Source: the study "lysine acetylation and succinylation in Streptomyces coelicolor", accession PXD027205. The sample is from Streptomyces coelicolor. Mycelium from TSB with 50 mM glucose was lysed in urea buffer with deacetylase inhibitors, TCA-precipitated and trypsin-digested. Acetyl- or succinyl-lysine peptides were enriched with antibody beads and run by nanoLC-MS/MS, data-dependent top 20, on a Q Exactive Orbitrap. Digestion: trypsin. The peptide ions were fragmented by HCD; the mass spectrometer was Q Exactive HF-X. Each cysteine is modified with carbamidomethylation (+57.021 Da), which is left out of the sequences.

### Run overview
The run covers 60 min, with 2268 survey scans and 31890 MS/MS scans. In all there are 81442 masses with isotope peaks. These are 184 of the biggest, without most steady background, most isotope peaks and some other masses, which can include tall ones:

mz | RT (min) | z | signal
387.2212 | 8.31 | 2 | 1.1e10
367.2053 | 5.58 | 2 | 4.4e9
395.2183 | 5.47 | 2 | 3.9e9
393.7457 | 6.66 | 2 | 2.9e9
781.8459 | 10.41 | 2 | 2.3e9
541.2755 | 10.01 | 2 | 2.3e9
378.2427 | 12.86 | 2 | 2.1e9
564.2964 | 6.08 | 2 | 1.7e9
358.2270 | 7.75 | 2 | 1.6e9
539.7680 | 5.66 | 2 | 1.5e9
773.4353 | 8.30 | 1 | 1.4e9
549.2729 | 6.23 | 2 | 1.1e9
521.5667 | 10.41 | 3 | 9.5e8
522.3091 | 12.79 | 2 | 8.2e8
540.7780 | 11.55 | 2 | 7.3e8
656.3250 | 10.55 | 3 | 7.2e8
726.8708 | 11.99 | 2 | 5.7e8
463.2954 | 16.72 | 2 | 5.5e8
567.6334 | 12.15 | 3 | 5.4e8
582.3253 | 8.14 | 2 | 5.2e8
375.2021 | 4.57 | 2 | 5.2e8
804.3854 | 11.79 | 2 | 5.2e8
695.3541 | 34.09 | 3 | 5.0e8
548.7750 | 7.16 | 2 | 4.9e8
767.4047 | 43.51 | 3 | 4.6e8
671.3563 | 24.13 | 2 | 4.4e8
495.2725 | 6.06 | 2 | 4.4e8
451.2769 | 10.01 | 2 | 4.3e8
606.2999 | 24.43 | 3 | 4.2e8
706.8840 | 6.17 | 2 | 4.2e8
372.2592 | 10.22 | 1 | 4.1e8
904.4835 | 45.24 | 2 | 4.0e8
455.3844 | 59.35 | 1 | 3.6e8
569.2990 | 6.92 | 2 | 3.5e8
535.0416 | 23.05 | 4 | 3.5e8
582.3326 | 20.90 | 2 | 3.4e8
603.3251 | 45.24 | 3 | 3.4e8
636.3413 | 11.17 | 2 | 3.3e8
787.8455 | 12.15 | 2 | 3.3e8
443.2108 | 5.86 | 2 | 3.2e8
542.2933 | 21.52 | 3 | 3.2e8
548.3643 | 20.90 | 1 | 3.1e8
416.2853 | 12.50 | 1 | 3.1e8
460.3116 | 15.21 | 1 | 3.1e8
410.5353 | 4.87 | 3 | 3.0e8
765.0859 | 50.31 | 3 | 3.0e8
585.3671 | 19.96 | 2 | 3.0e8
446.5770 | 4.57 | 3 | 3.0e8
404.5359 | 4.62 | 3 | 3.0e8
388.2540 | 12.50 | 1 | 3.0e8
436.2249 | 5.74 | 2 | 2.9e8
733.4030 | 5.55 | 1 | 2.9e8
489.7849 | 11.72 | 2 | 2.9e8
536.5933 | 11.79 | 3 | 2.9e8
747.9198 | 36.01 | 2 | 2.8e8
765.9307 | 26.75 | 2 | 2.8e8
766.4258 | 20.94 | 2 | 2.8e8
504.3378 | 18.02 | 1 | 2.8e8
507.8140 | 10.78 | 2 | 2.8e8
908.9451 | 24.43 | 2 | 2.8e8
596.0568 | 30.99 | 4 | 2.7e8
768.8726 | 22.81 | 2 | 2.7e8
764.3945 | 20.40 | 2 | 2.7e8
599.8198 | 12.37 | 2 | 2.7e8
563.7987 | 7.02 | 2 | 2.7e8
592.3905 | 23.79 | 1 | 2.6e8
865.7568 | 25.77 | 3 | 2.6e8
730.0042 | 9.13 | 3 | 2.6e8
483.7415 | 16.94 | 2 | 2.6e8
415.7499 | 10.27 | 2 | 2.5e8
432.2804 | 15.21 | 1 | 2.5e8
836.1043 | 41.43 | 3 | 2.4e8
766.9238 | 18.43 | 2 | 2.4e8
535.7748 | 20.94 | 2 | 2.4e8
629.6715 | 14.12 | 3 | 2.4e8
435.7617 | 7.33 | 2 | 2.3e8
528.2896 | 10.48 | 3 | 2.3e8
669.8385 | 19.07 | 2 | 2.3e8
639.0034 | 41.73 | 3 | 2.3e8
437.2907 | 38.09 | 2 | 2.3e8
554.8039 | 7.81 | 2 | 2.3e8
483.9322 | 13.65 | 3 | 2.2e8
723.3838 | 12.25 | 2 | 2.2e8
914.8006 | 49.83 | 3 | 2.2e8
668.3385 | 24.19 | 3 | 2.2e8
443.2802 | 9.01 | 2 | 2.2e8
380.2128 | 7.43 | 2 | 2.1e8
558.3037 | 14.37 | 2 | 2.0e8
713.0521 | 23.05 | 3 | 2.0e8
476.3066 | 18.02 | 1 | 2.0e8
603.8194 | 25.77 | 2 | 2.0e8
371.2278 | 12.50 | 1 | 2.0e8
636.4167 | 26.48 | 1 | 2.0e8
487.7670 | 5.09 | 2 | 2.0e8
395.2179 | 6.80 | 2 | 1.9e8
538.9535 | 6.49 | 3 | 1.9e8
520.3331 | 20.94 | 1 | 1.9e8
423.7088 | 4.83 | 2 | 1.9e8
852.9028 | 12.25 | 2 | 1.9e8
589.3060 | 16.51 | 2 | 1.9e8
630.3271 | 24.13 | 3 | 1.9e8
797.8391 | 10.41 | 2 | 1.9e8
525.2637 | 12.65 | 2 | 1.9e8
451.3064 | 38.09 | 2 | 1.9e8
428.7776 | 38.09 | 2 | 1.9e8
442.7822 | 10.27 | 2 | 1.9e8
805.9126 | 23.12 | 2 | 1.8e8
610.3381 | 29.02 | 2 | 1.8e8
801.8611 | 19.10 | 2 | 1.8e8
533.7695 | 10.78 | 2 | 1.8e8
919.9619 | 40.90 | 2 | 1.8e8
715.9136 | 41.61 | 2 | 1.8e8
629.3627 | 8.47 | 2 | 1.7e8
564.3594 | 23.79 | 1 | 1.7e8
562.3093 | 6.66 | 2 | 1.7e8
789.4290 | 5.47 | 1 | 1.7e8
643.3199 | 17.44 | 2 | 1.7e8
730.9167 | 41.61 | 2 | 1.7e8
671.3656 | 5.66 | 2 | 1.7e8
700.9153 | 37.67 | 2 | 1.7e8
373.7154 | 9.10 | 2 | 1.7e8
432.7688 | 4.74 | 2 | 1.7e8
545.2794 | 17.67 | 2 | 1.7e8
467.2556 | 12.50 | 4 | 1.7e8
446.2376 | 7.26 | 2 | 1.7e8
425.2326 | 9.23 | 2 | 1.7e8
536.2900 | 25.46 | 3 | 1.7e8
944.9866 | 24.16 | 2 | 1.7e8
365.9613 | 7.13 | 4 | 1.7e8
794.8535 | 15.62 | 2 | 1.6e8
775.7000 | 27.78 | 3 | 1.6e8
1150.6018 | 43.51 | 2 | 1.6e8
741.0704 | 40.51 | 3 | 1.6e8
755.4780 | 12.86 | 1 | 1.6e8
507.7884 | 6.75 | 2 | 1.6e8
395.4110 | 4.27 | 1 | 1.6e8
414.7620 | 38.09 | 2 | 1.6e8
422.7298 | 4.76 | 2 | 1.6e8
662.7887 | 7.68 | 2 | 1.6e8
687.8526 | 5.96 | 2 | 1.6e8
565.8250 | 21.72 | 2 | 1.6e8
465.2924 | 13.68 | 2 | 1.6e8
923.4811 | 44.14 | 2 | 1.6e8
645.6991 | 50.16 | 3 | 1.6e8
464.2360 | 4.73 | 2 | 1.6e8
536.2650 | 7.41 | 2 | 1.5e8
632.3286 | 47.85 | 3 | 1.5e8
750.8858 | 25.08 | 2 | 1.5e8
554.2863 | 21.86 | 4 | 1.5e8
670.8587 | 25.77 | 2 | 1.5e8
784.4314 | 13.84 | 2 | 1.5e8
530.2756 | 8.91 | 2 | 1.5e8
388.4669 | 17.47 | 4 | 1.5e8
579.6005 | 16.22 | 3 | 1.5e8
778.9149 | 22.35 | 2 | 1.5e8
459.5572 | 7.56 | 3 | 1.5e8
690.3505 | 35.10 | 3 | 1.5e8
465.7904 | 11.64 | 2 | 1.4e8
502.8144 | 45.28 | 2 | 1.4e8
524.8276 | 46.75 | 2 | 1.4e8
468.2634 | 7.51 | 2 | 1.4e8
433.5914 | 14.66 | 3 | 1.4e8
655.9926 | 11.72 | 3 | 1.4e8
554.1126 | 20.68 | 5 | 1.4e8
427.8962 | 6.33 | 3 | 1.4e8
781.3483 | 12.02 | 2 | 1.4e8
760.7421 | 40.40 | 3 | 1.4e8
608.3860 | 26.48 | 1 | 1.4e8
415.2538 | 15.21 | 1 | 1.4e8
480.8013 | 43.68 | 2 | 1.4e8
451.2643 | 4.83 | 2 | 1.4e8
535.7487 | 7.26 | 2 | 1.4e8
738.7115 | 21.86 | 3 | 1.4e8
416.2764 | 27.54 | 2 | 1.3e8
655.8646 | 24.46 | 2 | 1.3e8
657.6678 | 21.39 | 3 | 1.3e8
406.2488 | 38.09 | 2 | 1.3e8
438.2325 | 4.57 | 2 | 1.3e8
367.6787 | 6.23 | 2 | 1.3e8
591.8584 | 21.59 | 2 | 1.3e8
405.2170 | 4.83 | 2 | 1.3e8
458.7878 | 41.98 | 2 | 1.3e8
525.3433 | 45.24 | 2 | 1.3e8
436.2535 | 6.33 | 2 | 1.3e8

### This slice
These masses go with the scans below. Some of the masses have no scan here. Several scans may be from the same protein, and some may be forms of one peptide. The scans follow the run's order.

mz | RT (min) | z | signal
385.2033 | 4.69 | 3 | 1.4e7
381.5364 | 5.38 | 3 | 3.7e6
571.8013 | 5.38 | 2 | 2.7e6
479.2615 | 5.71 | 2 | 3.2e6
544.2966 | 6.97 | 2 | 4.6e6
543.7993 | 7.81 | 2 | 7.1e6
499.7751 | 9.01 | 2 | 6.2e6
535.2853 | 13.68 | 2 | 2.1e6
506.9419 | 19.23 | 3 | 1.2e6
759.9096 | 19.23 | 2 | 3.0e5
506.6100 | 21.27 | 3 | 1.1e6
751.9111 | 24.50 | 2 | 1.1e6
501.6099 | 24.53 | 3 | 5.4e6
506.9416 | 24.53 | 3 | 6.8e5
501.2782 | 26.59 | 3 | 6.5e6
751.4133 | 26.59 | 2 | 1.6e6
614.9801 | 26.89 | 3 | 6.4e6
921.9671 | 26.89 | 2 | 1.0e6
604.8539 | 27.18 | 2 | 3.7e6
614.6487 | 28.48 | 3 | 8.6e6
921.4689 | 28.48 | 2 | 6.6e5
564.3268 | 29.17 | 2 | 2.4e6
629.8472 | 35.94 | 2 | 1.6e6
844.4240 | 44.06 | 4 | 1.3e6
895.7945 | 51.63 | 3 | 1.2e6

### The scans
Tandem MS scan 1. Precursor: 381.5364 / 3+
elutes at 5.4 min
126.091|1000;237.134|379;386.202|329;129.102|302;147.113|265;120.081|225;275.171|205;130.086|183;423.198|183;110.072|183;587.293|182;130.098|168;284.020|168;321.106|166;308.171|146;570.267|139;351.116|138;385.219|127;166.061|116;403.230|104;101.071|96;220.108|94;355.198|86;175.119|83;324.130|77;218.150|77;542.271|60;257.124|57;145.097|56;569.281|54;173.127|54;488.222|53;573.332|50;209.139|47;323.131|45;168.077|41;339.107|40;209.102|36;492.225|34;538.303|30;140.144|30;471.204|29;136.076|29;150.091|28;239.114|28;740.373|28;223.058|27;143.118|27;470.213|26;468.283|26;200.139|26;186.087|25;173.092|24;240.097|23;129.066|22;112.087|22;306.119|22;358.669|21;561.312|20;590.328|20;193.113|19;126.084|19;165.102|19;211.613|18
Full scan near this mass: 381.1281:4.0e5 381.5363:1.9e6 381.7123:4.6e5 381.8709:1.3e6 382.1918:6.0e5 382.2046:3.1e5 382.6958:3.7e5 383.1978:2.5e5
Interpretation: VHADFK(+42.01)QGAK
Certainty: near certain
Source protein: Cytochrome bc1 complex Rieske iron-sulfur subunit (qcrA, Q9X807)
Fragment ions: {"101.071": "imm(Q)", "110.072": "imm(H)", "120.081": "imm(F)", "126.091": "imm(K(ac)-NH3)", "129.102": "y1-H2O", "130.086": "y1-NH3", "143.118": "imm(K(ac))", "147.113": "y1", "200.139": "y2-H2O", "209.139": "a2", "218.150": "y2", "237.134": "b2", "257.124": "internal QGA", "275.171": "y3", "308.171": "b3", "324.130": "internal HAD", "385.219": "y4-H2O", "386.202": "y4-NH3", "403.230": "y4", "423.198": "b4", "542.271": "a5", "570.267": "b5", "573.332": "y5", "740.373": "b6"}

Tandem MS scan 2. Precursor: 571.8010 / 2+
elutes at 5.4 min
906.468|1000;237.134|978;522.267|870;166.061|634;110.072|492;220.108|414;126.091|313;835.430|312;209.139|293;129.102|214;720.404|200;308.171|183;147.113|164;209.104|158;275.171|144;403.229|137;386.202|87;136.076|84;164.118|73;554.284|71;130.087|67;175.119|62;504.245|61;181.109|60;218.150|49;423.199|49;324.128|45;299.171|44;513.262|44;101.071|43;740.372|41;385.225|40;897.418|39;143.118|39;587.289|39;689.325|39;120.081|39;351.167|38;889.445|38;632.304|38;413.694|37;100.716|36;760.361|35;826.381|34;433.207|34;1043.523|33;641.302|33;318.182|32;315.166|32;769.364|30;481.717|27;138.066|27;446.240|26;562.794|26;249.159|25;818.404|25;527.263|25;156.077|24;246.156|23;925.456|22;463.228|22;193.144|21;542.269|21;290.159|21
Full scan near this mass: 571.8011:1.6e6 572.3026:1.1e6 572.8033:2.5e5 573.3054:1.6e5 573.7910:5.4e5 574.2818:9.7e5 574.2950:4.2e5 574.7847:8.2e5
The same neutral mass as scan 1, at another charge and at about the same time. Shared peaks include scan 1's b2, b3, b4, b6, y1, y2, y3 and y4.
Interpretation: VHADFK(+42.01)QGAK
Certainty: near certain
Source protein: Cytochrome bc1 complex Rieske iron-sulfur subunit (qcrA, Q9X807)
Fragment ions: {"101.071": "imm(Q)", "110.072": "imm(H)", "120.081": "imm(F)", "126.091": "imm(K(ac)-NH3)", "129.102": "y1-H2O", "130.087": "y1-NH3", "143.118": "imm(K(ac))", "147.113": "y1", "181.109": "internal HA-CO", "209.104": "internal HA", "209.139": "a2", "218.150": "y2", "237.134": "b2", "275.171": "y3", "290.159": "b3-H2O", "299.171": "internal K(+42.01)Q", "308.171": "b3", "318.182": "internal FK(+42.01)", "324.128": "internal HAD", "386.202": "y4-NH3", "403.229": "y4", "423.199": "b4", "433.207": "internal DFK(+42.01)", "446.240": "internal FK(+42.01)Q", "463.228": "b8++", "504.245": "internal ADFK(+42.01)", "513.262": "y9-H2O++", "522.267": "y9++", "562.794": "p-H2O++", "720.404": "y6", "740.372": "b6", "818.404": "y7-NH3", "835.430": "y7", "889.445": "y8-NH3", "906.468": "y8", "925.456": "b8", "1043.523": "y9"}

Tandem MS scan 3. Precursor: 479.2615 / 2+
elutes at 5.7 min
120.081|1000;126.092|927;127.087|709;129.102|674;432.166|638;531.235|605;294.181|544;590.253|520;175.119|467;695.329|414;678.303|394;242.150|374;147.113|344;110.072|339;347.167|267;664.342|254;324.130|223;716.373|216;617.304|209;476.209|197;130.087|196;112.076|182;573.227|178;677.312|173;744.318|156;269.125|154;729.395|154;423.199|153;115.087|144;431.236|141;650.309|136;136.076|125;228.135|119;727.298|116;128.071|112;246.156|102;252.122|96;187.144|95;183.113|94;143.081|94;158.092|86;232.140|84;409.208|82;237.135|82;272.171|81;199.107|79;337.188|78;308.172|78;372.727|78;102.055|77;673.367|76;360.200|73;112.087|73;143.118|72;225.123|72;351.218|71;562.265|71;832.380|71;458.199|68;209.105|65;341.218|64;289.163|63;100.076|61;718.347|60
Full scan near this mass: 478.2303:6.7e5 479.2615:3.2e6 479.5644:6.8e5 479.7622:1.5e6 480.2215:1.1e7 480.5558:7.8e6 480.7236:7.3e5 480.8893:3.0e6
Interpretation: AK(+42.01)VHADFK
Certainty: near certain
Source protein: Cytochrome bc1 complex Rieske iron-sulfur subunit (qcrA, Q9X807)
Fragment ions: {"110.072": "imm(H)", "120.081": "imm(F)", "126.092": "imm(K(ac)-NH3)", "129.102": "y1-H2O", "130.087": "y1-NH3", "143.118": "imm(K(ac))", "147.113": "y1", "225.123": "b2-NH3", "242.150": "b2", "294.181": "y2", "308.172": "internal VHA", "324.130": "internal HAD", "341.218": "b3", "409.208": "y3", "423.199": "internal VHAD", "617.304": "y5", "664.342": "b6", "716.373": "y6"}

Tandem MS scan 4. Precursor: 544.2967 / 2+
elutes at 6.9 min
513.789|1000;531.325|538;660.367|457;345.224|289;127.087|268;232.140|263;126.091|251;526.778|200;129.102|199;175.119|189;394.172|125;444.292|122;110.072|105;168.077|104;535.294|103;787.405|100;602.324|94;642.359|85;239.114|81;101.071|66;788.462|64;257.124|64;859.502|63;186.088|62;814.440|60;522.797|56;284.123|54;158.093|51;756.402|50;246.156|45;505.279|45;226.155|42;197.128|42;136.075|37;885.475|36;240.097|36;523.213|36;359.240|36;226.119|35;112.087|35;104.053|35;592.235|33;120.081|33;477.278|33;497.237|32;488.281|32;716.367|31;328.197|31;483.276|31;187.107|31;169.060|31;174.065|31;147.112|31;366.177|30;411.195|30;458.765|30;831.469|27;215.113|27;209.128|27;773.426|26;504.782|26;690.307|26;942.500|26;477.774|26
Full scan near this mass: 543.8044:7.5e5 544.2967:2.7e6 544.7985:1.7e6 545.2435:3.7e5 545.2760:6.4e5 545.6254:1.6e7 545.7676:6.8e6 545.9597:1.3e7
Interpretation: QGAK(+43.01)ESVIGR
Certainty: very likely
Source protein: Cytochrome bc1 complex Rieske iron-sulfur subunit (qcrA, Q9X807)
Fragment ions: {"101.071": "a1", "112.087": "imm(R-NH3)", "158.093": "a2", "168.077": "b2-H2O", "169.060": "b2-NH3", "175.119": "y1", "186.088": "b2", "187.107": "internal SV", "215.113": "y2-NH3", "232.140": "y2", "239.114": "b3-H2O", "240.097": "b3-NH3", "257.124": "b3", "328.197": "y3-NH3", "345.224": "y3", "411.195": "b4-NH3", "444.292": "y4", "531.325": "y5", "535.294": "p-H2O++", "642.359": "y6-H2O", "660.367": "y6", "814.440": "y7-NH3", "831.469": "y7", "885.475": "y8-NH3", "942.500": "y9-NH3"}

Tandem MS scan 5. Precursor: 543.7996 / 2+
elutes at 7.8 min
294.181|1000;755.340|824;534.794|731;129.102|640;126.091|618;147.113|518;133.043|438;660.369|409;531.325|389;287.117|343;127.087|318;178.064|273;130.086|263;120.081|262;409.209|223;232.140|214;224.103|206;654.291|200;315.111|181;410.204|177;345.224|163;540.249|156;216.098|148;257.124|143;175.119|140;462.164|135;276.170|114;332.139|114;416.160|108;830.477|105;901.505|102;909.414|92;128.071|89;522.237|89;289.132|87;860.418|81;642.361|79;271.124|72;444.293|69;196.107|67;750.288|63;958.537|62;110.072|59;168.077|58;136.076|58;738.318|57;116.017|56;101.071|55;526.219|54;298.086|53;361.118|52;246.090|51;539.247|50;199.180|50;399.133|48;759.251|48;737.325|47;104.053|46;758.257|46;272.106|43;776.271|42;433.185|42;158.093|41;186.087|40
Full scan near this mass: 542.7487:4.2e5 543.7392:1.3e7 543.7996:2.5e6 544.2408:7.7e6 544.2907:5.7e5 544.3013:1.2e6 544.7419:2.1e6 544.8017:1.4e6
Against scan 4, this peptide measures about 0.99 Da lighter. Shared peaks include scan 4's b2, b3, y1, y2, y3, y4, y5 and y6. Moved by the same mass: that scan's y7 to 830.477.
Interpretation: QGAK(+42.01)ESVIGR
Certainty: near certain
Source protein: Cytochrome bc1 complex Rieske iron-sulfur subunit (qcrA, Q9X807)
Fragment ions: {"101.071": "a1", "126.091": "imm(K(ac)-NH3)", "158.093": "a2", "168.077": "b2-H2O", "175.119": "y1", "186.087": "b2", "232.140": "y2", "257.124": "b3", "345.224": "y3", "410.204": "b4-NH3", "444.293": "y4", "531.325": "y5", "534.794": "p-H2O++", "539.247": "b5-NH3", "642.361": "y6-H2O", "660.369": "y6", "830.477": "y7", "901.505": "y8", "958.537": "y9"}

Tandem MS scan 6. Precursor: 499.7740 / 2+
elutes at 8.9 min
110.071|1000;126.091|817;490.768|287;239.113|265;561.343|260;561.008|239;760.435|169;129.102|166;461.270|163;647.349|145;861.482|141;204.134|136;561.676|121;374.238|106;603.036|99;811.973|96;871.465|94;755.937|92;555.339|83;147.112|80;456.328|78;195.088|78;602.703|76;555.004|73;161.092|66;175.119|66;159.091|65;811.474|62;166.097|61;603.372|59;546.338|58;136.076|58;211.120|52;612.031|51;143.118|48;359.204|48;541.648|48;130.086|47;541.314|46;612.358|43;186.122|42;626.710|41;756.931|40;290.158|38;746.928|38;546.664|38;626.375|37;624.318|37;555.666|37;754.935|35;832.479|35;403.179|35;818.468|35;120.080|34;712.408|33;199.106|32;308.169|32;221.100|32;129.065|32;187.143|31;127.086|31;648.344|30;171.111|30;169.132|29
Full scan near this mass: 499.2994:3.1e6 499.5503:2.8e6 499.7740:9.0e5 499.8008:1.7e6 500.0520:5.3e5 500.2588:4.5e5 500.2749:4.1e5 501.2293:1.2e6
Interpretation: HTLWSK(+42.01)GK
Certainty: near certain
Source protein: Cytochrome bc1 complex Rieske iron-sulfur subunit (qcrA, Q9X807)
Fragment ions: {"110.071": "imm(H)", "126.091": "imm(K(ac)-NH3)", "129.102": "y1-H2O", "130.086": "y1-NH3", "143.118": "imm(K(ac))", "147.112": "y1", "159.091": "imm(W)", "186.122": "y2-H2O", "204.134": "y2", "211.120": "a2", "221.100": "b2-H2O", "239.113": "b2", "374.238": "y3", "461.270": "y4", "490.768": "p-H2O++", "647.349": "y5", "760.435": "y6", "861.482": "y7"}

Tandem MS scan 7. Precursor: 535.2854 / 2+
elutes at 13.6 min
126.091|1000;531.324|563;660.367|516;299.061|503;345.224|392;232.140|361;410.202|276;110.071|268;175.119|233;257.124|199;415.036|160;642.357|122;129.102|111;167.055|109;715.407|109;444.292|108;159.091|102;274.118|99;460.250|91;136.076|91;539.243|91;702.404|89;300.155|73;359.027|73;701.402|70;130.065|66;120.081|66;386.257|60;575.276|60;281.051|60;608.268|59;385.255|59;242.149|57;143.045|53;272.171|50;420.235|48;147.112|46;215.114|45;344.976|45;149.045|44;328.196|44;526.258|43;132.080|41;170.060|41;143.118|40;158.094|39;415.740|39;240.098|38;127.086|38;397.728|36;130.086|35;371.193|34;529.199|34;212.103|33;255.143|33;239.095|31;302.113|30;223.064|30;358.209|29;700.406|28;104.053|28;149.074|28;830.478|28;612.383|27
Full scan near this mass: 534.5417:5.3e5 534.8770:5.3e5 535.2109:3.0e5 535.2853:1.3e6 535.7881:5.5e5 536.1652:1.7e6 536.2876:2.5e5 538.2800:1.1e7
Compared with scan 5, this peptide measures about 17.03 Da lighter. Recurring here: that scan's y1, y2, y3, y4, y5, y6 and y7. Shifted by that mass: scan 5's b3 to 240.098.
Interpretation: (-17.03)-QGAK(+42.01)ESVIGR
Certainty: near certain
Source protein: Cytochrome bc1 complex Rieske iron-sulfur subunit (qcrA, Q9X807)
Fragment ions: {"126.091": "imm(K(ac)-NH3)", "143.118": "imm(K(ac))", "158.094": "y1-NH3", "175.119": "y1", "212.103": "a3", "215.114": "y2-NH3", "232.140": "y2", "240.098": "b3", "242.149": "internal AK(+42.01)", "300.155": "internal K(+42.01)E", "328.196": "y3-NH3", "345.224": "y3", "371.193": "internal AK(+42.01)E", "410.202": "b4", "415.740": "y7++", "444.292": "y4", "531.324": "y5", "539.243": "b5", "608.268": "b6-H2O", "642.357": "y6-H2O", "660.367": "y6", "830.478": "y7"}

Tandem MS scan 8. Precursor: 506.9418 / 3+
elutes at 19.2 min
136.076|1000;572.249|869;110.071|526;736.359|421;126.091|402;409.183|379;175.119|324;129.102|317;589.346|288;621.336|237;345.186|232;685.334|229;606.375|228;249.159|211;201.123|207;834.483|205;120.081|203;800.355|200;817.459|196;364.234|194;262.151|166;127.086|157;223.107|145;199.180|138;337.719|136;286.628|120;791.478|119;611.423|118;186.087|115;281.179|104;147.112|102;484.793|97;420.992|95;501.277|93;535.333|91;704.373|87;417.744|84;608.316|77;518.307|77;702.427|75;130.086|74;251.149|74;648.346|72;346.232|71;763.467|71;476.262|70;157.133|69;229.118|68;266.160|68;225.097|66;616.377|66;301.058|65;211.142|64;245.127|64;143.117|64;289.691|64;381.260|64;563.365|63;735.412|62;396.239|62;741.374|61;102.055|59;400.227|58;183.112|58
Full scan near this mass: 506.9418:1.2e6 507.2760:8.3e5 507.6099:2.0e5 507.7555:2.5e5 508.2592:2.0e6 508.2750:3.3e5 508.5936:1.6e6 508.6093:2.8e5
Interpretation: LLHK(+43.01)ALDIYM(+15.99)SR
Certainty: very likely
Source protein: Peptidoglycan bridge formation glycyltransferase FemX (SCO3904, Q9X8U0)
Fragment ions: {"110.071": "imm(H)", "136.076": "imm(Y)", "175.119": "y1", "199.180": "a2", "201.123": "internal LD-CO", "229.118": "internal LD", "245.127": "y2-NH3", "251.149": "internal LH", "262.151": "y2", "286.628": "y4++", "345.186": "y3-CH4SO", "364.234": "b3", "409.183": "y3", "417.744": "b7++", "518.307": "b4-NH3", "535.333": "b4", "572.249": "y4", "589.346": "b5-NH3", "606.375": "b5", "621.336": "y5-CH4SO", "685.334": "y5", "702.427": "b6-NH3", "736.359": "y6-CH4SO", "800.355": "y6", "817.459": "b7-NH3", "834.483": "b7"}

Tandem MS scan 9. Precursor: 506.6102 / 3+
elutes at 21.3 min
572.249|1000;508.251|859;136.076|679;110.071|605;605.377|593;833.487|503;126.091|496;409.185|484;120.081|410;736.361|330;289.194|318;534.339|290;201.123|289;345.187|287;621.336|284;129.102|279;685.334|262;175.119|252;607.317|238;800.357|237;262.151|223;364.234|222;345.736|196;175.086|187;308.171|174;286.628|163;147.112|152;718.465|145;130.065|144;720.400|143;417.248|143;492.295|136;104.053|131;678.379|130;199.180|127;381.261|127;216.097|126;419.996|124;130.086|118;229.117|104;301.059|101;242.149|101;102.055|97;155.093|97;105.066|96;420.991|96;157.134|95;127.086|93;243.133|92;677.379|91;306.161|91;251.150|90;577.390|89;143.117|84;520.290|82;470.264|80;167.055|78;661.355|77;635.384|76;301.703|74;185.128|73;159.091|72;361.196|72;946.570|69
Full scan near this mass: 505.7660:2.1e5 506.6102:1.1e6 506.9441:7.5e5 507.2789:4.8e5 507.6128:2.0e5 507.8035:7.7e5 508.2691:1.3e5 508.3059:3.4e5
Against scan 8, this peptide measures about 0.99 Da lighter. Recurring here: scan 8's b3, y1, y2, y3, y4, y4++, y5 and y6. Moved by the same mass, divided by the ion's charge: that scan's b4 to 534.339, b5 to 605.377, b7 to 833.487, b7++ to 417.248.
Interpretation: LLHK(+42.01)ALDIYM(+15.99)SR
Certainty: near certain
Source protein: Peptidoglycan bridge formation glycyltransferase FemX (SCO3904, Q9X8U0)
Fragment ions: {"104.053": "imm(M)", "110.071": "imm(H)", "126.091": "imm(K(ac)-NH3)", "136.076": "imm(Y)", "143.117": "imm(K(ac))", "157.134": "internal AL-CO", "175.119": "y1", "185.128": "internal AL", "199.180": "a2", "201.123": "internal LD-CO", "229.117": "internal LD", "242.149": "internal K(+42.01)A", "251.150": "internal LH", "262.151": "y2", "286.628": "y4++", "308.171": "internal HK(+42.01)", "345.187": "y3-CH4SO", "364.234": "b3", "409.185": "y3", "417.248": "b7++", "470.264": "internal K(+42.01)ALD", "492.295": "internal LHK(+42.01)A", "508.251": "y4-CH4SO", "534.339": "b4", "572.249": "y4", "605.377": "b5", "621.336": "y5-CH4SO", "685.334": "y5", "718.465": "b6", "736.361": "y6-CH4SO", "800.357": "y6", "833.487": "b7", "946.570": "b8"}

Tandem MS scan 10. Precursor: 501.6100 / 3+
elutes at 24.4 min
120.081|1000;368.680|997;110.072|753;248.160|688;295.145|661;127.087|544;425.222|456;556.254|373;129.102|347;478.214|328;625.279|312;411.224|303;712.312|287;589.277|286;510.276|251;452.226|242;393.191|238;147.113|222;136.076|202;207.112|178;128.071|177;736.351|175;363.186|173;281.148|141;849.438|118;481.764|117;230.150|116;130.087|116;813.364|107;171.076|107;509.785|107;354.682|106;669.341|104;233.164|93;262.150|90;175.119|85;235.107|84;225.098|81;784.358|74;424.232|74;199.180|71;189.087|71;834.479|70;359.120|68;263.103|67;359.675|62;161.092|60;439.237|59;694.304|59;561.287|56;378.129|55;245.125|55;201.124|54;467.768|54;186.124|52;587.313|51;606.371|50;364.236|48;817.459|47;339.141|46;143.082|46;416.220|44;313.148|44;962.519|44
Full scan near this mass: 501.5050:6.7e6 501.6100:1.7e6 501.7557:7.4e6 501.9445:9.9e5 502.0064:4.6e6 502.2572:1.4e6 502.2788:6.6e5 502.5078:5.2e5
Against scan 8, this peptide measures about 16.00 Da lighter. The peaks in common include that scan's b3, b5, b7, y1 and y2. Shifted by that mass: that scan's y3 to 393.191, y4 to 556.254, y5 to 669.341, y6 to 784.358.
Interpretation: LLHK(+43.01)ALDIYMSR
Certainty: likely
Source protein: Peptidoglycan bridge formation glycyltransferase FemX (SCO3904, Q9X8U0), if the peptide is right
Fragment ions: {"110.072": "imm(H)", "136.076": "imm(Y)", "175.119": "y1", "199.180": "a2", "245.125": "y2-NH3", "262.150": "y2", "364.236": "b3", "393.191": "y3", "556.254": "y4", "561.287": "y9-H2O++", "606.371": "b5", "669.341": "y5", "784.358": "y6", "817.459": "b7-NH3", "834.479": "b7"}

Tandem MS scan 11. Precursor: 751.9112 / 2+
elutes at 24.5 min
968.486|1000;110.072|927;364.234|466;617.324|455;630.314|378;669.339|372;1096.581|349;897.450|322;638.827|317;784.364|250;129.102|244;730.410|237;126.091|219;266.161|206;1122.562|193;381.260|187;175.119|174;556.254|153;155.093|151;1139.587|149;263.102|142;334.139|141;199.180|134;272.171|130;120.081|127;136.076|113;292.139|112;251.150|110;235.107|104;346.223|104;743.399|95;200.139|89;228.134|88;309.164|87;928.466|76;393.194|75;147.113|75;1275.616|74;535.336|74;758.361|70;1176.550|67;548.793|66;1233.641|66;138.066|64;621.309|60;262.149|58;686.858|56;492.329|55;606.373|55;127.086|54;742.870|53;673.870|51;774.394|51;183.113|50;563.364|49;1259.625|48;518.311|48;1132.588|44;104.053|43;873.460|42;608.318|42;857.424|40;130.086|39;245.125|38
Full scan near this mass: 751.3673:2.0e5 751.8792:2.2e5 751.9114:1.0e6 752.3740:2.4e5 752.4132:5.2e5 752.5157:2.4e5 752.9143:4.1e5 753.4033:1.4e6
Interpretation: none found

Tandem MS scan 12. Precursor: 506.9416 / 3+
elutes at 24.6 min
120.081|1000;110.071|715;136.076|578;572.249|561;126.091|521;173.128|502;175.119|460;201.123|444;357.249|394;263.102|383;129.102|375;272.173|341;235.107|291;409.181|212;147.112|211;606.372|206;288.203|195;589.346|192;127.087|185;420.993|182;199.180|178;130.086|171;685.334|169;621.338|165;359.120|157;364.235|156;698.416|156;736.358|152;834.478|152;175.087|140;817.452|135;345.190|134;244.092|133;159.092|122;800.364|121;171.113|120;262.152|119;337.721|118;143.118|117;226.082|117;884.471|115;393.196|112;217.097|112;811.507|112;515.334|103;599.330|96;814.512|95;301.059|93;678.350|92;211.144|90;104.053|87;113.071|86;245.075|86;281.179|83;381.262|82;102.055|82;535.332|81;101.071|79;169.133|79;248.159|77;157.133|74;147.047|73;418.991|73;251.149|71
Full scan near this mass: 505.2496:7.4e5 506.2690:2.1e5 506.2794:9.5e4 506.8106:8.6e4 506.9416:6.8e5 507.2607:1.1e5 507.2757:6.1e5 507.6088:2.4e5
The same precursor as scan 8, but 5 min later. Shared peaks include scan 8's b5, b7, y1, y2, y3, y4, y5 and y6.
Interpretation: LLHK(+43.01)ALDIYM(+15.99)SR
Certainty: very likely
Source protein: Peptidoglycan bridge formation glycyltransferase FemX (SCO3904, Q9X8U0)
Fragment ions: {"104.053": "imm(M)", "110.071": "imm(H)", "136.076": "imm(Y)", "175.119": "y1", "199.180": "a2", "262.152": "y2", "345.190": "y3-CH4SO", "364.235": "b3", "409.181": "y3", "535.332": "b4", "572.249": "y4", "589.346": "b5-NH3", "606.372": "b5", "621.338": "y5-CH4SO", "685.334": "y5", "736.358": "y6-CH4SO", "800.364": "y6", "817.452": "b7-NH3", "834.478": "b7"}

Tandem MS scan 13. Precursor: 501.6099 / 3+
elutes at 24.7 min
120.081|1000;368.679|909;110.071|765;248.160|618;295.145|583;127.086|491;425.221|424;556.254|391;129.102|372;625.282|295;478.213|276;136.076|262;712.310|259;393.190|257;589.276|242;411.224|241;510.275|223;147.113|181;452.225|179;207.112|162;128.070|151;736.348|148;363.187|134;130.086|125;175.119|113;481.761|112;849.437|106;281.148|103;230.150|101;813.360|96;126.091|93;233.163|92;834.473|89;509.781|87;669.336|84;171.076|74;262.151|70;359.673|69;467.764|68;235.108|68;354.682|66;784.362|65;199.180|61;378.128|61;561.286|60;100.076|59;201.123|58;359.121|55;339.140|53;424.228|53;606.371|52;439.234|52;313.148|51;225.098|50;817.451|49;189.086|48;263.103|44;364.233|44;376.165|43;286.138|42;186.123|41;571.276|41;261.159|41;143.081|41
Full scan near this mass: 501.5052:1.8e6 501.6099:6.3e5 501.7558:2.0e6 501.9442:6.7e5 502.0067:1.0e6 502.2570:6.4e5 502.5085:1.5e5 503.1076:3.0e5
Interpretation: LLHK(+42.01)ALDIYMSR selected as M+1
Certainty: likely
Source protein: Peptidoglycan bridge formation glycyltransferase FemX (SCO3904, Q9X8U0), if the peptide is right
Fragment ions: {"110.071": "imm(H)", "126.091": "imm(K(ac)-NH3)", "136.076": "imm(Y)", "175.119": "y1", "199.180": "a2", "262.151": "y2", "364.233": "b3", "376.165": "y3-NH3", "393.190": "y3", "556.254": "y4", "561.286": "y9-NH3++", "669.336": "y5", "784.362": "y6"}

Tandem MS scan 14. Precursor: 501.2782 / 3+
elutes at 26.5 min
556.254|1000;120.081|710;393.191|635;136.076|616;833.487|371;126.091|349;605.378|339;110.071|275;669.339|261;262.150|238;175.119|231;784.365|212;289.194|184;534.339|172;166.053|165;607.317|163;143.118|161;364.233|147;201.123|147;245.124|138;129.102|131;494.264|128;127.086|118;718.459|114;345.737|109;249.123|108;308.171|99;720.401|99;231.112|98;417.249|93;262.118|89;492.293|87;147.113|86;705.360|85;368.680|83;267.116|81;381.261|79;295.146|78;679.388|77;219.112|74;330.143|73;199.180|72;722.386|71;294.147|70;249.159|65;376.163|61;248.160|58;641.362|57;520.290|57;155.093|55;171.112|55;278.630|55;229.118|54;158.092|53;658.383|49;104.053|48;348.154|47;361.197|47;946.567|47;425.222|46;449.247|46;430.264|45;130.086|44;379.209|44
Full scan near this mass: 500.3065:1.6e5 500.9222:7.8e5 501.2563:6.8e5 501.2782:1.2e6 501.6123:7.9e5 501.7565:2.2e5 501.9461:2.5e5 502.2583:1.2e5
Against scan 9, this peptide measures about 16.00 Da lighter. Shared peaks include that scan's b4, b5, b6, b7, b7++, b8, y1 and y2. Moved by the same mass, divided by the ion's charge: that scan's y3 to 393.191, y4 to 556.254, y4++ to 278.630, y5 to 669.339, y6 to 784.365.
Interpretation: LLHK(+42.01)ALDIYMSR
Certainty: near certain
Source protein: Peptidoglycan bridge formation glycyltransferase FemX (SCO3904, Q9X8U0)
Fragment ions: {"104.053": "imm(M)", "110.071": "imm(H)", "126.091": "imm(K(ac)-NH3)", "136.076": "imm(Y)", "143.118": "imm(K(ac))", "158.092": "y1-NH3", "175.119": "y1", "199.180": "a2", "201.123": "internal LD-CO", "229.118": "internal LD", "245.124": "y2-NH3", "262.150": "y2", "278.630": "y4++", "308.171": "internal HK(+42.01)", "364.233": "b3", "376.163": "y3-NH3", "379.209": "internal HK(+42.01)A", "393.191": "y3", "417.249": "b7++", "492.293": "internal LHK(+42.01)A", "534.339": "b4", "556.254": "y4", "605.378": "b5", "669.339": "y5", "718.459": "b6", "784.365": "y6", "833.487": "b7", "946.567": "b8"}

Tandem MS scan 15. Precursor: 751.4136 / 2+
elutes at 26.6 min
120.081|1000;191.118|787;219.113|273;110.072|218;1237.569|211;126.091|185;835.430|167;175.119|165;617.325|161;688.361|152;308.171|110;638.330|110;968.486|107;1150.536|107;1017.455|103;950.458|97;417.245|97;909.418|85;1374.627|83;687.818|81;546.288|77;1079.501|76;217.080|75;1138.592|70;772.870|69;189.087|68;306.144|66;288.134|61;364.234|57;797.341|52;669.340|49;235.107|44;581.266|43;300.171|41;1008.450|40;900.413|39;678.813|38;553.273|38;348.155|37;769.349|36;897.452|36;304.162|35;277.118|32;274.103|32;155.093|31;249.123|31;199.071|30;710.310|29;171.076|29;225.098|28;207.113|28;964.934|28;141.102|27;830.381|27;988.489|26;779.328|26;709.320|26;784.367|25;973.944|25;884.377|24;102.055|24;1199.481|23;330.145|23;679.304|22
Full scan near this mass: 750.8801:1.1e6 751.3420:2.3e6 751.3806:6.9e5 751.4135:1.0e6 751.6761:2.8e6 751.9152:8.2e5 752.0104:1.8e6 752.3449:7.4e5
Same neutral mass as scan 14, in a different charge state and at about the same time. Shared peaks include scan 14's b3, b7++, y1, y5 and y6.
Interpretation: LLHK(+42.01)ALDIYMSR
Certainty: near certain
Source protein: Peptidoglycan bridge formation glycyltransferase FemX (SCO3904, Q9X8U0)
Fragment ions: {"110.072": "imm(H)", "126.091": "imm(K(ac)-NH3)", "175.119": "y1", "364.234": "b3", "417.245": "b7++", "638.330": "y10++", "669.340": "y5", "784.367": "y6", "897.452": "y7", "968.486": "y8", "1138.592": "y9"}

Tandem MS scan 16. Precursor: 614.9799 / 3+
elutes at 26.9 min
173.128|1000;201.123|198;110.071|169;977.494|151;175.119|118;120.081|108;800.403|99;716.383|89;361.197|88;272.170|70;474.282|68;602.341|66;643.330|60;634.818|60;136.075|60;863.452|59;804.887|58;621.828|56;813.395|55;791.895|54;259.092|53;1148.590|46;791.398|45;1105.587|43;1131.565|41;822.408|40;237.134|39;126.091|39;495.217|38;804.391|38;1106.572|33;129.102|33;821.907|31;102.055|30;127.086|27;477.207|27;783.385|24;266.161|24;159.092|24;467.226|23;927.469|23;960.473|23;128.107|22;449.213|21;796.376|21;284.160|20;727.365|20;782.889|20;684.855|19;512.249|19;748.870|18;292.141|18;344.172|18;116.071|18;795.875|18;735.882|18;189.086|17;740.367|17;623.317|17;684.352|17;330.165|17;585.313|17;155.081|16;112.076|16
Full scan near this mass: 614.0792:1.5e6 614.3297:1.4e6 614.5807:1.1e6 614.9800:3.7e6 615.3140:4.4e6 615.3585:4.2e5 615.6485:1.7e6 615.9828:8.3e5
Interpretation: SLEEVHK(+43.01)NFNQLWR
Certainty: very likely
Source protein: Peptidoglycan bridge formation glycyltransferase FemX (SCO3904, Q9X8U0)
Fragment ions: {"102.055": "imm(E)", "110.071": "imm(H)", "120.081": "imm(F)", "159.092": "imm(W)", "173.128": "a2", "175.119": "y1", "201.123": "b2", "237.134": "internal VH", "259.092": "internal EE", "330.165": "b3", "344.172": "y2-NH3", "361.197": "y2", "474.282": "y3", "495.217": "internal EEVH", "585.313": "y4-NH3", "602.341": "y4", "634.818": "y9-NH3++", "643.330": "y9++", "684.352": "y10-NH3++", "684.855": "y10-NH3++ isotope", "716.383": "y5", "748.870": "y11-NH3++", "813.395": "y12-NH3++", "821.907": "y12++", "822.408": "y12++ isotope", "863.452": "y6", "960.473": "y7-NH3", "977.494": "y7", "1131.565": "y8-NH3", "1148.590": "y8"}

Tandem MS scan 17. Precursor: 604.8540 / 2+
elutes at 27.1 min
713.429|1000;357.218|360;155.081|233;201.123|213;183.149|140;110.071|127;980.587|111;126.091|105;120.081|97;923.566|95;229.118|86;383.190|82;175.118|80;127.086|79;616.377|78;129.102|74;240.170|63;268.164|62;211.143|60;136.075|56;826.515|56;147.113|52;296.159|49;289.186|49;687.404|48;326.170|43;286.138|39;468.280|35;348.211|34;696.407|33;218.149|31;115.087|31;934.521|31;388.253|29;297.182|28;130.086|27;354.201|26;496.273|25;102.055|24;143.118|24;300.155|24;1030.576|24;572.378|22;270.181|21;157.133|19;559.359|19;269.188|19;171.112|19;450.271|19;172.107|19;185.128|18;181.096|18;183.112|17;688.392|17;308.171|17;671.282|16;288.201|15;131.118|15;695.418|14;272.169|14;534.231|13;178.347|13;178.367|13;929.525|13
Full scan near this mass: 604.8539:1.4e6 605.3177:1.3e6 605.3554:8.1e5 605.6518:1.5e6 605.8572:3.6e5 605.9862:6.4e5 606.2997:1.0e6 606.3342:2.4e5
Interpretation: DLGPLPGTK(+42.01)LR
Certainty: near certain
Source protein: Cytochrome bc1 complex Rieske iron-sulfur subunit (qcrA, Q9X807)
Fragment ions: {"126.091": "imm(K(ac)-NH3)", "127.086": "internal GP-CO", "143.118": "imm(K(ac))", "155.081": "internal GP", "171.112": "internal LG", "175.118": "y1", "183.149": "internal PL-CO", "201.123": "a2", "211.143": "internal PL", "229.118": "b2", "268.164": "internal LGP", "286.138": "b3", "288.201": "y2", "348.211": "y6-H2O++", "357.218": "y6++", "383.190": "b4", "468.280": "a5", "496.273": "b5", "559.359": "y4", "616.377": "y5", "695.418": "y6-H2O", "696.407": "y6-NH3", "713.429": "y6", "826.515": "y7", "923.566": "y8", "980.587": "y9"}

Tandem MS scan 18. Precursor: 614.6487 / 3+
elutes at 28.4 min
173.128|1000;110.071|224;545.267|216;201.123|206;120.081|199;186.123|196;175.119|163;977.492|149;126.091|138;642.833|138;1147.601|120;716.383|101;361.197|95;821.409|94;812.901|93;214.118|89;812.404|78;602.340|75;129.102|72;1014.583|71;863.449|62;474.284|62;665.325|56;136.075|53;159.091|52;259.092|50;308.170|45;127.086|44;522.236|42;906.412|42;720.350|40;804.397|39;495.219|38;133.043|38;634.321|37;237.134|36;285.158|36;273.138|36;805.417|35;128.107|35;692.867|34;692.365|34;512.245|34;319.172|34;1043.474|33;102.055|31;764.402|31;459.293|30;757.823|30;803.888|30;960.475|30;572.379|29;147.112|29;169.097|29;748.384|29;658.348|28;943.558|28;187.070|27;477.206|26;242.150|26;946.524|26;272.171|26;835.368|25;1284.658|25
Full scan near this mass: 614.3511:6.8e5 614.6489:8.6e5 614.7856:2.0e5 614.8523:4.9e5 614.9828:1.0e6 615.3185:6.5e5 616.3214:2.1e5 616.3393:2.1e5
Compared with scan 16, the neutral mass is about 0.99 Da lighter. Recurring here: scan 16's b2, y1, y2, y3, y4, y5, y6 and y7. Moved by the same mass, divided by the ion's charge: that scan's y8 to 1147.601, y9++ to 642.833, y12++ to 821.409.
Interpretation: SLEEVHK(+42.01)NFNQLWR
Certainty: near certain
Source protein: Peptidoglycan bridge formation glycyltransferase FemX (SCO3904, Q9X8U0)
Fragment ions: {"102.055": "imm(E)", "110.071": "imm(H)", "120.081": "imm(F)", "126.091": "imm(K(ac)-NH3)", "159.091": "imm(W)", "173.128": "a2", "175.119": "y1", "201.123": "b2", "237.134": "internal VH", "242.150": "internal QL", "259.092": "internal EE", "285.158": "internal K(+42.01)N", "308.170": "internal HK(+42.01)", "361.197": "y2", "474.284": "y3", "495.219": "internal EEVH", "602.340": "y4", "634.321": "y9-NH3++", "642.833": "y9++", "692.365": "y10++", "692.867": "y10++ isotope", "716.383": "y5", "812.404": "y12-H2O++", "812.901": "y12-NH3++", "821.409": "y12++", "863.449": "y6", "960.475": "y7-NH3", "977.492": "y7", "1147.601": "y8", "1284.658": "y9"}

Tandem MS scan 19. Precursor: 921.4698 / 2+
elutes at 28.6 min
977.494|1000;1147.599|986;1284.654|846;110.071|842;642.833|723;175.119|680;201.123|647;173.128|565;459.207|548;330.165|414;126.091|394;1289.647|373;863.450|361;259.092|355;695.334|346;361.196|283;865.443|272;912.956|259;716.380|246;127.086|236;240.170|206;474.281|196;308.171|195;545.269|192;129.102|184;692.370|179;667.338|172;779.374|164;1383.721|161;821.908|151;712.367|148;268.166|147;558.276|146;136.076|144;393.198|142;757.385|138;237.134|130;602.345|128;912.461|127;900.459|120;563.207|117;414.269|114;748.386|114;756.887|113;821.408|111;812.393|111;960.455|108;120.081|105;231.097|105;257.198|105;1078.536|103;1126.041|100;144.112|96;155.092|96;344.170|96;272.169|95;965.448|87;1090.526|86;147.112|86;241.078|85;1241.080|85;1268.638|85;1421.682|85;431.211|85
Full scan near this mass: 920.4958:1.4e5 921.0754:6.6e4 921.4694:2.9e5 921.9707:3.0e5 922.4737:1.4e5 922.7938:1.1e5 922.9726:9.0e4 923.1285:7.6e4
Same neutral mass as scan 18, in a different charge state and at about the same time. The peaks in common include that scan's y5, y6, y7, y8, y9, y9++, y10++ and y12++.
Interpretation: SLEEVHK(+42.01)NFNQLWR
Certainty: near certain
Source protein: Peptidoglycan bridge formation glycyltransferase FemX (SCO3904, Q9X8U0)
Fragment ions: {"110.071": "imm(H)", "120.081": "imm(F)", "126.091": "imm(K(ac)-NH3)", "173.128": "a2", "175.119": "y1", "201.123": "b2", "231.097": "internal EE-CO", "237.134": "internal VH", "259.092": "internal EE", "308.171": "internal HK(+42.01)", "330.165": "b3", "344.170": "y2-NH3", "361.196": "y2", "431.211": "a4", "459.207": "b4", "474.281": "y3", "558.276": "b5", "602.345": "y4", "642.833": "y9++", "667.338": "a6", "692.370": "y10++", "695.334": "b6", "716.380": "y5", "756.887": "y11++", "757.385": "y11++ isotope", "821.408": "y12++", "821.908": "y12++ isotope", "863.450": "y6", "865.443": "b7", "912.461": "p-H2O++", "912.956": "p-NH3++", "977.494": "y7", "1147.599": "y8", "1284.654": "y9", "1383.721": "y10"}

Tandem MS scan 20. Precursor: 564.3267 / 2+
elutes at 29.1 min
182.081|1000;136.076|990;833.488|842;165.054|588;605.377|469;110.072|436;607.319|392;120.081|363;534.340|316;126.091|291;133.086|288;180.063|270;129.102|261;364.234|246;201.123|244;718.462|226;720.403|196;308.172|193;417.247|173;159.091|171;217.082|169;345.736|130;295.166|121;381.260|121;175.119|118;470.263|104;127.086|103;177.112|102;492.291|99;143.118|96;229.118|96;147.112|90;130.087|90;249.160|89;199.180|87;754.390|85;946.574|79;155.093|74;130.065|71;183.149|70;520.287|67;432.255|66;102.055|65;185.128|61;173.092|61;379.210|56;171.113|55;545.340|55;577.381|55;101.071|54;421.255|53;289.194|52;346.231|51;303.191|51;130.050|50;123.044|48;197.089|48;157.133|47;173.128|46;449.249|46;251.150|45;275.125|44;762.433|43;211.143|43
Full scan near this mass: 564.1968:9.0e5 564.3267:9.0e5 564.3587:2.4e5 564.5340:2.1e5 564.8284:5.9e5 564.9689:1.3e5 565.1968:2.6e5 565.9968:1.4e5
Compared with scan 15, this peptide measures about 374.17 Da lighter. The peaks in common include that scan's b3 and b7++. Moved by the same mass: scan 15's y5 to 295.166 (y2 here).
Interpretation: LLHK(+42.01)ALDIY
Certainty: near certain
Source protein: Peptidoglycan bridge formation glycyltransferase FemX (SCO3904, Q9X8U0)
Fragment ions: {"110.072": "imm(H)", "126.091": "imm(K(ac)-NH3)", "136.076": "imm(Y)", "143.118": "imm(K(ac))", "157.133": "internal AL-CO", "182.081": "y1", "185.128": "internal AL", "199.180": "a2", "201.123": "internal LD-CO", "229.118": "internal LD", "251.150": "internal LH", "295.166": "y2", "303.191": "b5++", "308.172": "internal HK(+42.01)", "364.234": "b3", "379.210": "internal HK(+42.01)A", "417.247": "b7++", "421.255": "internal LHK(+42.01)", "470.263": "internal K(+42.01)ALD", "492.291": "internal LHK(+42.01)A", "534.340": "b4", "577.381": "a5", "605.377": "b5", "718.462": "b6", "833.488": "b7", "946.574": "b8"}

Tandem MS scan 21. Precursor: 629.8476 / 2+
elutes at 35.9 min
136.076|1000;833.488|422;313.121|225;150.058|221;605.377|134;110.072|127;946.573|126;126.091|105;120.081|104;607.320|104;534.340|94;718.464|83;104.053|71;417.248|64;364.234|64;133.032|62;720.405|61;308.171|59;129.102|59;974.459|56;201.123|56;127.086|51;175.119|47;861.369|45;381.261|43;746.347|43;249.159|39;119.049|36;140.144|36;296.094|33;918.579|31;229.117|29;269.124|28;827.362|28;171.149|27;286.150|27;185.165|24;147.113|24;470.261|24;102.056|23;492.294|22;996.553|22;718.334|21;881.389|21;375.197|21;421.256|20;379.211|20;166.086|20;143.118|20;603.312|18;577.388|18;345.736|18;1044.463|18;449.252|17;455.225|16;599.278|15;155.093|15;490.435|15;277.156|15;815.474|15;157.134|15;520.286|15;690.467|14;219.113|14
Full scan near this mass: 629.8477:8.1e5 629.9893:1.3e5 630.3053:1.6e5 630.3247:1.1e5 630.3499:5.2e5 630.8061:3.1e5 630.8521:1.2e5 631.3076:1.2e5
Compared with scan 20, the neutral mass is about 131.04 Da heavier. The peaks in common include that scan's b3, b4, b5, b6, b7, b7++ and b8. Moved by the same mass: scan 20's y1 to 313.121 (y2 here).
Interpretation: LLHK(+42.01)ALDIYM
Certainty: near certain
Source protein: Peptidoglycan bridge formation glycyltransferase FemX (SCO3904, Q9X8U0)
Fragment ions: {"104.053": "imm(M)", "110.072": "imm(H)", "126.091": "imm(K(ac)-NH3)", "136.076": "imm(Y)", "143.118": "imm(K(ac))", "150.058": "y1", "201.123": "internal LD-CO", "229.117": "internal LD", "249.159": "internal IY-CO", "277.156": "internal IY", "308.171": "internal HK(+42.01)", "313.121": "y2", "364.234": "b3", "379.211": "internal HK(+42.01)A", "417.248": "b7++", "421.256": "internal LHK(+42.01)", "470.261": "internal K(+42.01)ALD", "492.294": "internal LHK(+42.01)A", "534.340": "b4", "605.377": "b5", "690.467": "a6", "718.464": "b6", "815.474": "b7-H2O", "833.488": "b7", "918.579": "a8", "946.573": "b8"}

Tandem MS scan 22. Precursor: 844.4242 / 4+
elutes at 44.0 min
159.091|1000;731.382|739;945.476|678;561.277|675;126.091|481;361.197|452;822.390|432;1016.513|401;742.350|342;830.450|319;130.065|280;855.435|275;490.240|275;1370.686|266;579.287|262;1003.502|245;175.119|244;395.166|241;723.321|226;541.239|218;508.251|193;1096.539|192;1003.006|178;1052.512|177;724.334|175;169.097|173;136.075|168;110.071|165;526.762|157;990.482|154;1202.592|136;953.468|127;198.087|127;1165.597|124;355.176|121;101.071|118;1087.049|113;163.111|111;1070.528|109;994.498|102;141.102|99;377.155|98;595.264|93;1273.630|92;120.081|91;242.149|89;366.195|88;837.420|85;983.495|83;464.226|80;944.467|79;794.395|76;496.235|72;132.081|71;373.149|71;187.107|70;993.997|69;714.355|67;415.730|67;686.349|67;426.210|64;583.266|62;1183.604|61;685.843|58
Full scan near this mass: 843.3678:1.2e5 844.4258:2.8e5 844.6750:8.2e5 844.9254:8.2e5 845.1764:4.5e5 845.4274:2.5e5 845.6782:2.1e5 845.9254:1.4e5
Interpretation: EQHLAYIQSLPAASHMQVPAWADVK(+42.01)AEWR
Certainty: near certain
Source protein: Peptidoglycan bridge formation glycyltransferase FemX (SCO3904, Q9X8U0)
Fragment ions: {"101.071": "imm(Q)", "110.071": "imm(H)", "126.091": "imm(K(ac)-NH3)", "136.075": "imm(Y)", "141.102": "internal PA-CO", "159.091": "imm(W)", "169.097": "internal PA", "175.119": "y1", "198.087": "b3++", "242.149": "internal IQ", "355.176": "internal PAW", "361.197": "y2", "366.195": "y5++", "373.149": "internal WAD", "377.155": "b3-H2O", "395.166": "b3", "415.730": "y6++", "426.210": "internal PAWA", "464.226": "internal PAASH", "490.240": "y3", "496.235": "internal HMQV", "508.251": "b4", "526.762": "b9-H2O++", "541.239": "internal PAWAD", "561.277": "y4", "579.287": "b5", "595.264": "internal PAASHM", "685.843": "y11++", "686.349": "y11++ isotope", "714.355": "y5-NH3", "724.334": "b6-H2O", "731.382": "y5", "742.350": "b6", "830.450": "y6", "837.420": "b7-H2O", "855.435": "b7", "944.467": "b17-H2O++", "945.476": "y7", "953.468": "b17++", "983.495": "b8", "993.997": "b18-H2O++", "994.498": "b18-H2O++ isotope", "1003.006": "b18++", "1003.502": "b18++ isotope", "1016.513": "y8", "1052.512": "b9-H2O", "1070.528": "b9", "1087.049": "b20++", "1096.539": "y19++", "1165.597": "b10-H2O", "1183.604": "b10", "1202.592": "y9", "1273.630": "y10", "1370.686": "y11"}

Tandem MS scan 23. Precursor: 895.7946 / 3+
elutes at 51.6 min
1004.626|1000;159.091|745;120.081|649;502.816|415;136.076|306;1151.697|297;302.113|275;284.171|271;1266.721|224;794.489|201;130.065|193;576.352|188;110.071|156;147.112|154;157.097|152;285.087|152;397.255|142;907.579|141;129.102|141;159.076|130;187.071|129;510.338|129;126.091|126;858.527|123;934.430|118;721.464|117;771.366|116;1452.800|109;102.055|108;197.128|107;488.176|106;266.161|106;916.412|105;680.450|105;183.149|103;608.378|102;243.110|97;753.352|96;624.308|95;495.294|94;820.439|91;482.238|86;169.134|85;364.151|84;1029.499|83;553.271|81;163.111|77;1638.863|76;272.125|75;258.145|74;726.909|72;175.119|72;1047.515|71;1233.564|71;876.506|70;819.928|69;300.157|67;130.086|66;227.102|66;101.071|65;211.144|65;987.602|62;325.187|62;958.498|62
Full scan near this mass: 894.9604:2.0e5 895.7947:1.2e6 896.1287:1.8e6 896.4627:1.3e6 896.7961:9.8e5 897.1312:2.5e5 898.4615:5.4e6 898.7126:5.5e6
Interpretation: VGTGGQAAEYLGEWDFPLNK(+42.01)LLHK
Certainty: near certain
Source protein: Peptidoglycan bridge formation glycyltransferase FemX (SCO3904, Q9X8U0)
Fragment ions: {"101.071": "imm(Q)", "102.055": "imm(E)", "110.071": "imm(H)", "120.081": "imm(F)", "126.091": "imm(K(ac)-NH3)", "129.102": "a2", "130.086": "y1-NH3", "136.076": "imm(Y)", "147.112": "y1", "157.097": "b2", "159.076": "internal GT", "159.091": "imm(W)", "183.149": "internal PL-CO", "187.071": "internal GE", "211.144": "internal PL", "243.110": "internal GGQ", "258.145": "b3", "266.161": "y2-H2O", "272.125": "internal AAE", "284.171": "y2", "300.157": "internal LGE", "302.113": "internal WD", "325.187": "internal PLN", "364.151": "internal AEY", "397.255": "y3", "482.238": "b6-H2O", "488.176": "internal GEWD", "495.294": "internal PLNK(+42.01)", "502.816": "y8++", "510.338": "y4", "553.271": "b7-H2O", "576.352": "y9++", "608.378": "internal PLNK(+42.01)L", "624.308": "b8-H2O", "680.450": "y5", "721.464": "internal PLNK(+42.01)LL", "726.909": "y11++", "753.352": "b9-H2O", "771.366": "b9", "794.489": "y6", "819.928": "y13++", "907.579": "y7", "916.412": "b10-H2O", "934.430": "b10", "987.602": "y8-NH3", "1004.626": "y8", "1029.499": "b11-H2O", "1047.515": "b11", "1151.697": "y9", "1233.564": "b13", "1266.721": "y10", "1452.800": "y11", "1638.863": "y13"}

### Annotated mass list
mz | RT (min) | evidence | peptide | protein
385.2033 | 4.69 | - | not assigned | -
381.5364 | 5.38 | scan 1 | VHADFK(+42.01)QGAK | qcrA
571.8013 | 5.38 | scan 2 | VHADFK(+42.01)QGAK | qcrA
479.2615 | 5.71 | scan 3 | AK(+42.01)VHADFK | qcrA
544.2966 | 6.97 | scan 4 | QGAK(+43.01)ESVIGR | qcrA
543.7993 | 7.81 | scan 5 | QGAK(+42.01)ESVIGR | qcrA
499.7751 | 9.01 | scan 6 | HTLWSK(+42.01)GK | qcrA
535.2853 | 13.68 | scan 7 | (-17.03)-QGAK(+42.01)ESVIGR | qcrA
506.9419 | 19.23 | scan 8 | LLHK(+43.01)ALDIYM(+15.99)SR | Peptidoglycan bridge formation glycyltransferase FemX (Q9X8U0)
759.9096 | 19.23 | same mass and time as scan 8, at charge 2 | LLHK(+43.01)ALDIYM(+15.99)SR | Peptidoglycan bridge formation glycyltransferase FemX (Q9X8U0)
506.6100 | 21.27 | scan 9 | LLHK(+42.01)ALDIYM(+15.99)SR | Peptidoglycan bridge formation glycyltransferase FemX (Q9X8U0)
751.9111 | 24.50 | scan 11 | not assigned | -
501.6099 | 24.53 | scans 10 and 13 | LLHK(+42.01)ALDIYMSR selected as M+1 (uncertain) | Peptidoglycan bridge formation glycyltransferase FemX (Q9X8U0), if the peptide is right
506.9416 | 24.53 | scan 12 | LLHK(+43.01)ALDIYM(+15.99)SR | Peptidoglycan bridge formation glycyltransferase FemX (Q9X8U0)
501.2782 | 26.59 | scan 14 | LLHK(+42.01)ALDIYMSR | Peptidoglycan bridge formation glycyltransferase FemX (Q9X8U0)
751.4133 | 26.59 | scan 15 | LLHK(+42.01)ALDIYMSR | Peptidoglycan bridge formation glycyltransferase FemX (Q9X8U0)
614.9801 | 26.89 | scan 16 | SLEEVHK(+43.01)NFNQLWR | Peptidoglycan bridge formation glycyltransferase FemX (Q9X8U0)
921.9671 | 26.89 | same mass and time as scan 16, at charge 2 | SLEEVHK(+43.01)NFNQLWR | Peptidoglycan bridge formation glycyltransferase FemX (Q9X8U0)
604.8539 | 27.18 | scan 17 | DLGPLPGTK(+42.01)LR | qcrA
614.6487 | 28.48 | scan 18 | SLEEVHK(+42.01)NFNQLWR | Peptidoglycan bridge formation glycyltransferase FemX (Q9X8U0)
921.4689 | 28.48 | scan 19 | SLEEVHK(+42.01)NFNQLWR | Peptidoglycan bridge formation glycyltransferase FemX (Q9X8U0)
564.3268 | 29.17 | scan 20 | LLHK(+42.01)ALDIY | Peptidoglycan bridge formation glycyltransferase FemX (Q9X8U0)
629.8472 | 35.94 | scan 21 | LLHK(+42.01)ALDIYM | Peptidoglycan bridge formation glycyltransferase FemX (Q9X8U0)
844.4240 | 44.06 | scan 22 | EQHLAYIQSLPAASHMQVPAWADVK(+42.01)AEWR | Peptidoglycan bridge formation glycyltransferase FemX (Q9X8U0)
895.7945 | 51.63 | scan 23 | VGTGGQAAEYLGEWDFPLNK(+42.01)LLHK | Peptidoglycan bridge formation glycyltransferase FemX (Q9X8U0)

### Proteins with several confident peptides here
- Scans 1, 2, 3, 4, 5, 6, 7 and 17: 5 peptides of Cytochrome bc1 complex Rieske iron-sulfur subunit (qcrA, Q9X807). These scans cover residues 144-161 and 186-204 of its 353 residues.
- Scans 8, 9, 12, 14, 15, 16, 18, 19, 20, 21, 22 and 23: 6 peptides of Peptidoglycan bridge formation glycyltransferase FemX (SCO3904, Q9X8U0). These scans cover residues 11-39, 185-198 and 341-372 of its 373 residues. Scans 10 and 13 may belong here too.